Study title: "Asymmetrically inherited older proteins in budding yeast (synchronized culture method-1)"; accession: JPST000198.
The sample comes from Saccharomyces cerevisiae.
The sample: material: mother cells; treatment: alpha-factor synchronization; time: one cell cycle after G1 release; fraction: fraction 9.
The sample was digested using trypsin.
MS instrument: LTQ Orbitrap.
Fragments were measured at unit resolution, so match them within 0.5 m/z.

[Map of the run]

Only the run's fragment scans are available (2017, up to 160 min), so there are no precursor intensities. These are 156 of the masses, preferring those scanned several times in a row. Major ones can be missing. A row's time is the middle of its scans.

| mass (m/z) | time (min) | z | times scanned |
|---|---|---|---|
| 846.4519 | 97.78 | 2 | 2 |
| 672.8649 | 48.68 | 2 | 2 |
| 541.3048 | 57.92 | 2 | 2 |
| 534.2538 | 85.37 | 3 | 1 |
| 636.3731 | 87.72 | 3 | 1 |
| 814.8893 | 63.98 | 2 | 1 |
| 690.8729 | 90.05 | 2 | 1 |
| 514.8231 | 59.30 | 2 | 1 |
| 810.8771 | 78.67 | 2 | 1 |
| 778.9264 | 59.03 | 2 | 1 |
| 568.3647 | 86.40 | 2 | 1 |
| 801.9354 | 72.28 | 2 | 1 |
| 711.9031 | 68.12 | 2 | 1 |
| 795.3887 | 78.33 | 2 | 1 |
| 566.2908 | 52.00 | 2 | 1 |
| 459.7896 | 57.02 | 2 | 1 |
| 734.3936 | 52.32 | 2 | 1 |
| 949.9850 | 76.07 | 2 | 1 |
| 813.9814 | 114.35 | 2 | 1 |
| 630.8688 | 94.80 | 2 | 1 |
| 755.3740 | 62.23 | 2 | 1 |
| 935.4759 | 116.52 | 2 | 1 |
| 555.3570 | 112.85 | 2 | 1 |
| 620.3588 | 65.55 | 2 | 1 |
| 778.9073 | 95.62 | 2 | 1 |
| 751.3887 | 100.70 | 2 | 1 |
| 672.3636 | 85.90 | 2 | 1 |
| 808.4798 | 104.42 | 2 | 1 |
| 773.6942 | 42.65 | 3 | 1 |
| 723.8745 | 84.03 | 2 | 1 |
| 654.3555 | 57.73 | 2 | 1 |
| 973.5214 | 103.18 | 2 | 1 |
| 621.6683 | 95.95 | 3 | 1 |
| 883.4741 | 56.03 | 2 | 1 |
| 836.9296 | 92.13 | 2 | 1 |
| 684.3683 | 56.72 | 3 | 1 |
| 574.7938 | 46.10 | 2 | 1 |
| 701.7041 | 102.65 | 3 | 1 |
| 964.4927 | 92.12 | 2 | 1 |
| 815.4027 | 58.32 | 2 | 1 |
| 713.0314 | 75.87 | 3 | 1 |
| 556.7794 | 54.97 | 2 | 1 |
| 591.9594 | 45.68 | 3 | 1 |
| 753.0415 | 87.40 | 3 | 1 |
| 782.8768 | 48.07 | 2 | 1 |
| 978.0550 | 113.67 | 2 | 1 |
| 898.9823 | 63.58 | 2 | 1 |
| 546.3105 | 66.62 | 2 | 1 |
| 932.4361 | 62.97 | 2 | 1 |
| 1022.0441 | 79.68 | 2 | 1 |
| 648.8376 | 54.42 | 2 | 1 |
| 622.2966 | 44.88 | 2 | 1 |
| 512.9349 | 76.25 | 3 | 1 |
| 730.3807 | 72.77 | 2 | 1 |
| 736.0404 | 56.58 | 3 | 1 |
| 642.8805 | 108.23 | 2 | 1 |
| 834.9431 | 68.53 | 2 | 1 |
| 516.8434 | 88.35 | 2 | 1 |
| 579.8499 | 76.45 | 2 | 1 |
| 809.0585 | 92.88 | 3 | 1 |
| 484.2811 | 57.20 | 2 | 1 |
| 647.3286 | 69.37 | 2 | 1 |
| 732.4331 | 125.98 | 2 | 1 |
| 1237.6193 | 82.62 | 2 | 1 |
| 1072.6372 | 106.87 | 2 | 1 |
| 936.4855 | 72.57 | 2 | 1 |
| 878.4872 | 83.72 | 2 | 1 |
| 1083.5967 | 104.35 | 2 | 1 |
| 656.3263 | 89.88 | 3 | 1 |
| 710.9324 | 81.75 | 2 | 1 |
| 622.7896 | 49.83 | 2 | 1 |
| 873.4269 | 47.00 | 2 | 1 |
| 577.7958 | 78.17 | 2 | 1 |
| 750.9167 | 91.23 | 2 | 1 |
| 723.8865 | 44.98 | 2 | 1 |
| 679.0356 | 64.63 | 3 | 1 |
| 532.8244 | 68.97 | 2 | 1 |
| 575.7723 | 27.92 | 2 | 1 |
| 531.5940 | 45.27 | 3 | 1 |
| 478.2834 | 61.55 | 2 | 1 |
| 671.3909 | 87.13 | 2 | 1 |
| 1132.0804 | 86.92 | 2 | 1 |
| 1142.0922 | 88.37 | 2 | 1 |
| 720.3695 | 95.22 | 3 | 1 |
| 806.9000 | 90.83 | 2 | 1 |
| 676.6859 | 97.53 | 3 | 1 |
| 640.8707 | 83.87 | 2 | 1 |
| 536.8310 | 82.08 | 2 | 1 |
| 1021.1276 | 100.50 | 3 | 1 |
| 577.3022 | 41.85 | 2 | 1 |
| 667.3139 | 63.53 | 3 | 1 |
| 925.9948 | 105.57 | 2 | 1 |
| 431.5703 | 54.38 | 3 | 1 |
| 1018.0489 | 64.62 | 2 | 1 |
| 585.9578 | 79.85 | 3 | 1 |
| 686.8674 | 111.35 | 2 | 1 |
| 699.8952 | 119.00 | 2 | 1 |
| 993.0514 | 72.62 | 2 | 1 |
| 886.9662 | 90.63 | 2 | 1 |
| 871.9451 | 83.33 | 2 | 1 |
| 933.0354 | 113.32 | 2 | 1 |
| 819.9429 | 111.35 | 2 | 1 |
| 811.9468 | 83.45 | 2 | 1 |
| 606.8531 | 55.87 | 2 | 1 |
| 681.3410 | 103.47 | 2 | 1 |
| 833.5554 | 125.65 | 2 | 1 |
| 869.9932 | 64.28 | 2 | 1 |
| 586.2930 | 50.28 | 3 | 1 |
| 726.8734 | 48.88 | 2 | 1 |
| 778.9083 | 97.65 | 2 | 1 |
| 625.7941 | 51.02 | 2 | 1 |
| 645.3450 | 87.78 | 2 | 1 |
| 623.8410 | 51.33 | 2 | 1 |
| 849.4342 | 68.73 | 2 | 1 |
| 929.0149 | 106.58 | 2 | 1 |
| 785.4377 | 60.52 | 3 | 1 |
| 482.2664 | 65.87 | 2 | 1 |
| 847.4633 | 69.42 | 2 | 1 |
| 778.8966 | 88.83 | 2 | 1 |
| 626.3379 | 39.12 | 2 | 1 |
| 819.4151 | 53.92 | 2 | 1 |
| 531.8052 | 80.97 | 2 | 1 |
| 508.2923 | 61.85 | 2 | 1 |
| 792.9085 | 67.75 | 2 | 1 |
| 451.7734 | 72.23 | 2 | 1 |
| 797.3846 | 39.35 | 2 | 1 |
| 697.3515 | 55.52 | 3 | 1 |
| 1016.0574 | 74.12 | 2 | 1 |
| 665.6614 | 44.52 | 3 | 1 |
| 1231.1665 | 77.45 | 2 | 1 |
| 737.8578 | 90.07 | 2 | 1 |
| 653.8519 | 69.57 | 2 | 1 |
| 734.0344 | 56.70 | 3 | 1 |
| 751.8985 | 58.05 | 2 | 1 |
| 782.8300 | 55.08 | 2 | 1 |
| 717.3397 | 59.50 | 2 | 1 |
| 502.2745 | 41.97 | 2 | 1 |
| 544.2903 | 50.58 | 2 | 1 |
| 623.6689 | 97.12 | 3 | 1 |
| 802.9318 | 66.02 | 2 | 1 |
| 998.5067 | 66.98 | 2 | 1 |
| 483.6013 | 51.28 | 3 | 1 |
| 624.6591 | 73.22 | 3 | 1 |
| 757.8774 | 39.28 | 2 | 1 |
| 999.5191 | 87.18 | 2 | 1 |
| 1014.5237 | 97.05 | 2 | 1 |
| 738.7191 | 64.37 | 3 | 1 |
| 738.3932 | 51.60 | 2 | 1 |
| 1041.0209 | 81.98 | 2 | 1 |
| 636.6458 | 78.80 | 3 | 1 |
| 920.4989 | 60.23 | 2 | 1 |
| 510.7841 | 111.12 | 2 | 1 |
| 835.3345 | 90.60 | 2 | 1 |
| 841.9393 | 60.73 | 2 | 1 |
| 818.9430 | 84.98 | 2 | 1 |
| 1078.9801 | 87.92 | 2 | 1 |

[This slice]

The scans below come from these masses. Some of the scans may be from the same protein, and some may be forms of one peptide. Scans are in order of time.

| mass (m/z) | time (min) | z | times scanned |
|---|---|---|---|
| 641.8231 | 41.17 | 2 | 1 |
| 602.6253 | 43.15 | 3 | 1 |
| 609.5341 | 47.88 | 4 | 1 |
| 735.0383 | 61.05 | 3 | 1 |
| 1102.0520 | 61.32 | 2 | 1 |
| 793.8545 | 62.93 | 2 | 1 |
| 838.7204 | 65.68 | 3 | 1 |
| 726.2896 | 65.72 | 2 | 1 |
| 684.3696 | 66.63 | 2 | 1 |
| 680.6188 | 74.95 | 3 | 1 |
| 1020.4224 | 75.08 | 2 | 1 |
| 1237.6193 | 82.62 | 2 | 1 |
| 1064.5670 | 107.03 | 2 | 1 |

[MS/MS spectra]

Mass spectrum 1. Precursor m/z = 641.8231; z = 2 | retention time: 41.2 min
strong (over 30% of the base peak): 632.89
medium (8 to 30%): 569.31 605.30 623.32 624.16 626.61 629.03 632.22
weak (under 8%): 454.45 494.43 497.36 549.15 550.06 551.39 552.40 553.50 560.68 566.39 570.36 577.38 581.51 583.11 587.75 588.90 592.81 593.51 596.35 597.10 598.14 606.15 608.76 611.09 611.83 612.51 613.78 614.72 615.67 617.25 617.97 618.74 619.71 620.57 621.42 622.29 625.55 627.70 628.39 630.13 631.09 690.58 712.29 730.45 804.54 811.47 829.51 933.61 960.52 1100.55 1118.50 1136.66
Match: EGYENHVSTLK[Label:13C(6)] (80%); else other (20%)
Protein: Anthranilate synthase component 1 (TRP2, P00899), if the peptide is right
Ions assigned:
ion	m/z
y4	454.45
y10^2+	577.38
p-18^2+	632.89
y7	804.54
b7-18	811.47
b7	829.51

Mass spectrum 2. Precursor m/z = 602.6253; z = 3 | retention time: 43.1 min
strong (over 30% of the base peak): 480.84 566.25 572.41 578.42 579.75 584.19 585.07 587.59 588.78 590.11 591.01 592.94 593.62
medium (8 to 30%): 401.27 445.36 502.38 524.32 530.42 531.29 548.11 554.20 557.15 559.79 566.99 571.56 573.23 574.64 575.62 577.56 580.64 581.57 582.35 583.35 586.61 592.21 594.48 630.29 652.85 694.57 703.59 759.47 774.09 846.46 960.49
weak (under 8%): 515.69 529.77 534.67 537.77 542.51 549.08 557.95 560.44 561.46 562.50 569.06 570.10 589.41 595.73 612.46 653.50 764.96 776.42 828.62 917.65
Match: VC[Carbamidomethyl]HHIELASEQTPER (99%)
Protein: Glutamate decarboxylase (GAD1, Q04792)
Ions assigned:
ion	m/z
y3	401.27
b7^2+	445.36
b8^2+	480.84
y4	502.38
b9^2+	524.32
b10^2+	588.78
y5	630.29
b11^2+	652.85
b12-18^2+	694.57
b12^2+	703.59
y6	759.47
y13^2+	774.09
b6	776.42
y7	846.46
y8	917.65
b8	960.49

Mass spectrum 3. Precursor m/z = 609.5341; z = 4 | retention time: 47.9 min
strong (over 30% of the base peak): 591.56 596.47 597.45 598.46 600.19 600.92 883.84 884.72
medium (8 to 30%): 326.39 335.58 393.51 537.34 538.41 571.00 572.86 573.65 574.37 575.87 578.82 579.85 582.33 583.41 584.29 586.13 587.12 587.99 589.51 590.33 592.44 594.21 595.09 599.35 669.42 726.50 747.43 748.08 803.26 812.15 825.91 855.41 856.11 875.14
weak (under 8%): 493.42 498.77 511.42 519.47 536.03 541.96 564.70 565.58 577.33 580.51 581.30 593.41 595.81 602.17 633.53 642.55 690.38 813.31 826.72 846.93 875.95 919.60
Match: RPVASSAGSENNDHLDDMNHLR (99%)
Protein: Protein IVY1 (IVY1, Q04934)
Ions assigned:
ion	m/z
b5	511.42
y9^2+	575.87
b12^2+	586.13
b6	598.46
b6 isotope	599.35
b7	669.42
y11^2+	690.38
b8	726.50
y12^2+	747.43
y13^2+	812.15
b16^2+	825.91
y14^2+	855.41
y15^2+ or b17^2+	883.84
y16^2+	919.60

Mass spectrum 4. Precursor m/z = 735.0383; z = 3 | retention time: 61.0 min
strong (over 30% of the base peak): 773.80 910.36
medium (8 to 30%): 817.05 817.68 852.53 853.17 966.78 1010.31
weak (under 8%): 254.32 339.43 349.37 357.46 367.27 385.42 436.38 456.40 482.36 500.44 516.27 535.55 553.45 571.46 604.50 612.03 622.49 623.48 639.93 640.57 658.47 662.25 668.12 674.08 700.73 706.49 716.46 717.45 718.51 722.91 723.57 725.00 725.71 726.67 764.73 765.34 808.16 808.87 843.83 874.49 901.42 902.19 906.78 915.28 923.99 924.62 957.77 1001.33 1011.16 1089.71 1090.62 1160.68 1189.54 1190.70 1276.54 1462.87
Match: SPSIDASPPENNSSHNIVPIK (99%)
Protein: Transposon Ty1-ER1 Gag-Pol polyprotein (TY1B-ER1, Q03612) (or a close relative)
Ions assigned:
ion	m/z
b3-18	254.32
y3	357.46
b4-18	367.27
y4	456.40
b5	500.44
b6-18	553.45
b6	571.46
y11^2+	612.03
b7	658.47
y13^2+	725.00
y14^2+	773.80
y15^2+	817.05
b9	852.53
y17^2+	910.36
b18^2+	923.99
y18^2+	966.78
y19-18^2+	1001.33
y19^2+	1010.31

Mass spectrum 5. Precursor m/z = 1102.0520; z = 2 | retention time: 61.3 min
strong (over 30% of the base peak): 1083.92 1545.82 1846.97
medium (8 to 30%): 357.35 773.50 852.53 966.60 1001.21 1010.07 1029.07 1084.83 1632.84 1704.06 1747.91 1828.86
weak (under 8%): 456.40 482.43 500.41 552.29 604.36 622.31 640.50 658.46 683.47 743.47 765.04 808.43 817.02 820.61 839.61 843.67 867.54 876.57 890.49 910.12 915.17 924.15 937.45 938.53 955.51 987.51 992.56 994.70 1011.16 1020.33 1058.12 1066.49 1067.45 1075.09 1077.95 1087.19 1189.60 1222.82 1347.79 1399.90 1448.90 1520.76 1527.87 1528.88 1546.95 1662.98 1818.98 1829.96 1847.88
Same neutral mass as scan 4, at another charge and at about the same time. The peaks in common include that scan's b9, y3, y4, y14^2+, y15^2+, y17^2+, y18^2+ and y19^2+.
Match: SPSIDASPPENNSSHNIVPIK (99%)
Protein: Transposon Ty1-ER1 Gag-Pol polyprotein (TY1B-ER1, Q03612) (or a close relative)
Ions assigned:
ion	m/z
y3	357.35
y4	456.40
b5-18	482.43
b5	500.41
b7-18	640.50
b7	658.46
y6	683.47
y14^2+	773.50
y15^2+	817.02
y7	820.61
y16-18^2+	843.67
b9	852.53
y17^2+	910.12
y18^2+	966.60
y9	994.70
y19-18^2+	1001.21
y19^2+	1010.07
b20^2+	1029.07
y11	1222.82
y13	1448.90
b15	1520.76
y14-18	1527.87
y14-17	1528.88
y14	1545.82
y14 isotope	1546.95
y15	1632.84
y16	1704.06
b17	1747.91
b18-18	1828.86
b18	1846.97
b18 isotope	1847.88

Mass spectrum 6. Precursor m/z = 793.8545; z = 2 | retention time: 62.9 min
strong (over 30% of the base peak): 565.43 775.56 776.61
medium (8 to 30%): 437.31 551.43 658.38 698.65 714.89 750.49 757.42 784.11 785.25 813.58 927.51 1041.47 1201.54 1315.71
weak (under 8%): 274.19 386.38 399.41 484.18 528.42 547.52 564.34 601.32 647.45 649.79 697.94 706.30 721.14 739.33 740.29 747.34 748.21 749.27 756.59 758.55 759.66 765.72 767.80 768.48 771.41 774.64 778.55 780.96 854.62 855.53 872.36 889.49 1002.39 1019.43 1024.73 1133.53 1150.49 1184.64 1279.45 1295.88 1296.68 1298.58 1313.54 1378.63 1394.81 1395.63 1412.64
Match: TGLNC[Carbamidomethyl]NNDFNYVR (99%)
Protein: Biotin--protein ligase (BPL1, P48445)
Ions assigned:
ion	m/z
y2	274.19
b4	386.38
y3	437.31
b5-18	528.42
y4	551.43
y10^2+	658.38
y5	698.65
y11^2+	714.89
b7-17	757.42
b7	774.64
p-18^2+	785.25
y6	813.58
b8-17	872.36
b8	889.49
y7	927.51
b9-17	1019.43
y8	1041.47
b10-17	1133.53
b10	1150.49
y9-17	1184.64
y9	1201.54
b11-17	1296.68
y10-17	1298.58
b11	1313.54
y10	1315.71
b12-18	1394.81
b12-17	1395.63
b12	1412.64

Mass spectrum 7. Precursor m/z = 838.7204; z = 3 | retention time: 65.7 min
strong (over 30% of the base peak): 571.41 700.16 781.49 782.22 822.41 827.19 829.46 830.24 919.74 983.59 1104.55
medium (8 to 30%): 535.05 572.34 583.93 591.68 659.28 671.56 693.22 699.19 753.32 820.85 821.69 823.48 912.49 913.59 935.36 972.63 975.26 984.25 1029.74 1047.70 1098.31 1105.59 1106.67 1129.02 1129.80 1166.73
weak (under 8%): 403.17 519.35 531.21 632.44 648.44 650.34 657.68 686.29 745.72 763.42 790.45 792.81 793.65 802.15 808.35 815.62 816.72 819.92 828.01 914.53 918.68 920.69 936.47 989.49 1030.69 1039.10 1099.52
Match: EQYQQYIYGC[Carbamidomethyl]IRPEDGHTTR (99%)
Protein: DNA-directed RNA polymerase I subunit RPA190 (RPA190, P10964)
Ions assigned:
ion	m/z
b3-18	403.17
b4-18	531.21
y9^2+	535.05
y5	571.41
y5 isotope	572.34
y10^2+	591.68
b5-18	659.28
y11^2+	671.56
y6	686.29
y12^2+	700.16
y18^3+	753.32
y13^2+	781.49
b12^2+	802.15
b6-18	822.41
b6-18 isotope	823.48
y8	912.49
y8 isotope	913.59
y15^2+	919.74
b7-18	935.36
b15^2+	972.63
y16^2+	983.59
y17^2+	1047.70
y18^2+	1129.02

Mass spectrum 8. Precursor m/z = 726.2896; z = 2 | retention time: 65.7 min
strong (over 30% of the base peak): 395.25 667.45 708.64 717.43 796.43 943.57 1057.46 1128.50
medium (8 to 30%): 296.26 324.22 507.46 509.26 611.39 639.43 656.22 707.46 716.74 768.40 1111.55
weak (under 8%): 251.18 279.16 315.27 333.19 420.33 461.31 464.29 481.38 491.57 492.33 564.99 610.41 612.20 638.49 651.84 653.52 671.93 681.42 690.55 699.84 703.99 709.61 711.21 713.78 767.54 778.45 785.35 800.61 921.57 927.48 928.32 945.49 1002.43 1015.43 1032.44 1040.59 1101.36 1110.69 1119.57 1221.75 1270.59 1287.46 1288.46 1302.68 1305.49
Match: C[Carbamidomethyl]YANFEC[Carbamidomethyl]SSWK (99%)
Protein: Protein-lysine N-methyltransferase EFM5 (EFM5, P53200)
Ions assigned:
ion	m/z
a2	296.26
y2-18	315.27
b2	324.22
y2	333.19
b3	395.25
y3	420.33
a4	481.38
b4-17	492.33
y4	507.46
b4	509.26
y9^2+	564.99
b5-17	639.43
b5	656.22
y5	667.45
p-18^2+	717.43
b6-17	768.40
y6-18	778.45
b6	785.35
y6	796.43
b7-18	927.48
b7-17	928.32
y7	943.57
b7	945.49
b8-17	1015.43
b8	1032.44
y8-17	1040.59
y8	1057.46
b9-18	1101.36
y9-18	1110.69
y9-17	1111.55
b9	1119.57
y9	1128.50
b10-18	1287.46
b10-17	1288.46
b10	1305.49

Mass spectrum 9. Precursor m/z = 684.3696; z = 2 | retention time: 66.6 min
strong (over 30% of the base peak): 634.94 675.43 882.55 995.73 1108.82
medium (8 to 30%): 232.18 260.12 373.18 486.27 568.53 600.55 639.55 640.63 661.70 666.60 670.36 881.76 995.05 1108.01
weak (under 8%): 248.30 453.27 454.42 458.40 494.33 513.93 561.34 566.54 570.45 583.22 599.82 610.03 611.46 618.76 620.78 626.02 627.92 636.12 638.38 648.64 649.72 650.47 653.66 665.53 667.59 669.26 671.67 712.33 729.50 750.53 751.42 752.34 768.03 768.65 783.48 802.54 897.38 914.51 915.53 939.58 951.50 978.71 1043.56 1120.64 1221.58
Match: unknown

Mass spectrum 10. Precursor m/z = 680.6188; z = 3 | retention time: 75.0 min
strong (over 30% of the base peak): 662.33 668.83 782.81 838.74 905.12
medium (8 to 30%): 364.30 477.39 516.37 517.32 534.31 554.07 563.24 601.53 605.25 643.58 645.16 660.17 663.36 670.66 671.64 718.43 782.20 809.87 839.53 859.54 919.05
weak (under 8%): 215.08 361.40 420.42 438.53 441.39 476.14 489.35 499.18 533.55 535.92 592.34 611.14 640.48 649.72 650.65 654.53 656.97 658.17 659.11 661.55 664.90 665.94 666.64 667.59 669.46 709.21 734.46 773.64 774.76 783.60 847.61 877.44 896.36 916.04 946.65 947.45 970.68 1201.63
Match: AC[Carbamidomethyl]DEPHWSSMYAQLC[Carbamidomethyl]GK (99%)
Protein: Eukaryotic initiation factor 4F subunit p150 (TIF4631, P39935) (or a close relative)
Ions assigned:
ion	m/z
y3	364.30
y7^2+	420.42
b4	476.14
y4	477.39
b9^2+	535.92
b10^2+	601.53
y5	605.25
y11^2+	665.94
b12^2+	718.43
y12^2+	734.46
b14^2+ or y14-18^2+	838.74
y14^2+	847.61
b7	896.36
y15^2+	905.12
b15^2+	919.05
b16^2+	947.45
y8	970.68
b10	1201.63

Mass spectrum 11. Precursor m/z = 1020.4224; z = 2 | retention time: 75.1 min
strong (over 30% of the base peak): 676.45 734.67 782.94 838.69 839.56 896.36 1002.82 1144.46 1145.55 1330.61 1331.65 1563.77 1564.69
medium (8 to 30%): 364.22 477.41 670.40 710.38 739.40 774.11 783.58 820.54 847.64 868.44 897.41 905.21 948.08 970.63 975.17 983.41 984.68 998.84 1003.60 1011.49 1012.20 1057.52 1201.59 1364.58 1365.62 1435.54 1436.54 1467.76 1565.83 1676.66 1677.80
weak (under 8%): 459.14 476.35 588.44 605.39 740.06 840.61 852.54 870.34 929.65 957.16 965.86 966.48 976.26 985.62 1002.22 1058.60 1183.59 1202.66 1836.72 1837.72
The same neutral mass as scan 10, at another charge and at about the same time. Shared peaks include that scan's b10, y3, y4, y5, y8, y12^2+, y14^2+ and y15^2+.
Match: AC[Carbamidomethyl]DEPHWSSMYAQLC[Carbamidomethyl]GK (99%)
Protein: Eukaryotic initiation factor 4F subunit p150 (TIF4631, P39935) (or a close relative)
Ions assigned:
ion	m/z
y3	364.22
b4	476.35
y4	477.41
y5-17	588.44
y5	605.39
y6	676.45
b6	710.38
y12^2+	734.67
y13^2+	782.94
y14-18^2+ or b14^2+	838.69
y14^2+	847.64
a7	868.44
b7	896.36
b7 isotope	897.41
y15^2+	905.21
y8	970.63
b8	983.41
p-18^2+	1011.49
y9	1057.52
y9 isotope	1058.60
y10	1144.46
y10 isotope	1145.55
b10-18	1183.59
b10	1201.59
b10 isotope	1202.66
y11	1330.61
y11 isotope	1331.65
b11	1364.58
b11 isotope	1365.62
b12	1435.54
b12 isotope	1436.54
y12	1467.76
b13	1563.77
y13	1564.69
y13 isotope	1565.83
b14	1676.66
b14 isotope	1677.80
b15	1836.72
b15 isotope	1837.72

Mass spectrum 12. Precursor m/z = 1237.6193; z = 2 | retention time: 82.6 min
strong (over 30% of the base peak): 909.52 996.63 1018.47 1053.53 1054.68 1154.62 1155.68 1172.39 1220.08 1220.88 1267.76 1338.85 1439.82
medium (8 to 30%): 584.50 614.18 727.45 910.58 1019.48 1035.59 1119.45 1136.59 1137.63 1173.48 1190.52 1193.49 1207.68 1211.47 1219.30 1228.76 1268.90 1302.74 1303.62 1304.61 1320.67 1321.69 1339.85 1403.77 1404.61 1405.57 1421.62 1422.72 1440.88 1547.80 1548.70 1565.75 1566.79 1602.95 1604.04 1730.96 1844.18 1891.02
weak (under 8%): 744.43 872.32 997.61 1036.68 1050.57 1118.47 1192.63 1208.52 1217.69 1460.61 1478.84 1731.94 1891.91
Match: QMDQQLQYTALTGSPNNPLVQK (99%)
Protein: Actin-related protein 7 (ARP7, Q12406)
Ions assigned:
ion	m/z
y5	584.50
b5-17	614.18
b6-17	727.45
b6	744.43
b7	872.32
y8	909.52
y8 isotope	910.58
y9	996.63
y9 isotope	997.61
b8-17	1018.47
b8-17 isotope	1019.48
y10-18 or b8	1035.59
y19^2+	1050.57
y10	1053.53
y10 isotope	1054.68
b9-18	1118.47
b9-17	1119.45
b9 or y11-18	1136.59
y11	1154.62
y11 isotope	1155.68
b10-17	1190.52
b10	1207.68
b10 isotope	1208.52
p-18^2+	1228.76
y12	1267.76
y12 isotope	1268.90
b11-18	1302.74
b11-17	1303.62
b11-17 isotope	1304.61
b11	1320.67
b11 isotope	1321.69
y13	1338.85
y13 isotope	1339.85
b12-18	1403.77
b12-18 isotope	1404.61
b12	1421.62
b12 isotope	1422.72
y14	1439.82
y14 isotope	1440.88
b13-18	1460.61
b13	1478.84
b14-18	1547.80
b14	1565.75
b14 isotope	1566.79
y15	1602.95
y15 isotope	1604.04
y16	1730.96
y16 isotope	1731.94
b17	1891.02
b17 isotope	1891.91

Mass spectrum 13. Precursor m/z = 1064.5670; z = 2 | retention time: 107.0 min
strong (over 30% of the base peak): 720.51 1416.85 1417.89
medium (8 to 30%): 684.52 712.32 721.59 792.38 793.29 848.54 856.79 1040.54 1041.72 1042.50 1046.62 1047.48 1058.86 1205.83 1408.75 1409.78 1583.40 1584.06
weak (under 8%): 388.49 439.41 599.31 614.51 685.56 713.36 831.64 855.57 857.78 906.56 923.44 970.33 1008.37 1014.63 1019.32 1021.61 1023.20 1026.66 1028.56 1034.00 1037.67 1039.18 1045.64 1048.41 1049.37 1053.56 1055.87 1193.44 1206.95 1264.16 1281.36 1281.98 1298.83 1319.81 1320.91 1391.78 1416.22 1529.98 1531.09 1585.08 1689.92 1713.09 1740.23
Match: LPVEC[Carbamidomethyl]LPNFPIQPSLTFR (99%)
Protein: Transposon Ty3-G Gag-Pol polyprotein (TY3B-G, Q99315) (or a close relative)
Ions assigned:
ion	m/z
b4	439.41
b5	599.31
a6	684.52
b6	712.32
b6 isotope	713.36
y6	720.51
y6 isotope	721.59
b7-17	792.38
y7	848.54
b8-17	906.56
b8	923.44
y17^2+	1008.37
y9-18	1040.54
y9-17	1041.72
b9-17	1053.56
y9	1058.86
y10	1205.83
y10 isotope	1206.95
y11	1319.81
y11 isotope	1320.91
b12-17	1391.78
b12	1408.75
b12 isotope	1409.78
y12	1416.85
y12 isotope	1417.89
y13	1529.98
y13 isotope	1531.09
y14	1689.92

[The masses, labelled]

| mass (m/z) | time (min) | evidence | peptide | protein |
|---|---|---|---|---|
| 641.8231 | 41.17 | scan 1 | EGYENHVSTLK[Label:13C(6)] (uncertain) | TRP2, if the peptide is right |
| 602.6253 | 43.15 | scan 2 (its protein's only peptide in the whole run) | VC[Carbamidomethyl]HHIELASEQTPER | GAD1 (rests on one peptide) |
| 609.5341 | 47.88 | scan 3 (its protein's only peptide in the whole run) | RPVASSAGSENNDHLDDMNHLR | IVY1 (rests on one peptide) |
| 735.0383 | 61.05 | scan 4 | SPSIDASPPENNSSHNIVPIK | TY1B-ER1 (or a close relative) |
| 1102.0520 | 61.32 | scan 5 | SPSIDASPPENNSSHNIVPIK | TY1B-ER1 (or a close relative) |
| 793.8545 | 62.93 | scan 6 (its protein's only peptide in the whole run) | TGLNC[Carbamidomethyl]NNDFNYVR | BPL1 (rests on one peptide) |
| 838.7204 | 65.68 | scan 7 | EQYQQYIYGC[Carbamidomethyl]IRPEDGHTTR | RPA190 |
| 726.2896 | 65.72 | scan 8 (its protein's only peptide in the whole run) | C[Carbamidomethyl]YANFEC[Carbamidomethyl]SSWK | EFM5 (rests on one peptide) |
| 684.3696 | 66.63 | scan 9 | no label | - |
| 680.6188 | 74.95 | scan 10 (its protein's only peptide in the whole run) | AC[Carbamidomethyl]DEPHWSSMYAQLC[Carbamidomethyl]GK | TIF4631 (or a close relative) (rests on one peptide) |
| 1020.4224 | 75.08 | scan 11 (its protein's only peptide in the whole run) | AC[Carbamidomethyl]DEPHWSSMYAQLC[Carbamidomethyl]GK | TIF4631 (or a close relative) (rests on one peptide) |
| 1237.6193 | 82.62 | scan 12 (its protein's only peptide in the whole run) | QMDQQLQYTALTGSPNNPLVQK | ARP7 (rests on one peptide) |
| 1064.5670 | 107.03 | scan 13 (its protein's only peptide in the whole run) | LPVEC[Carbamidomethyl]LPNFPIQPSLTFR | TY3B-G (or a close relative) (rests on one peptide) |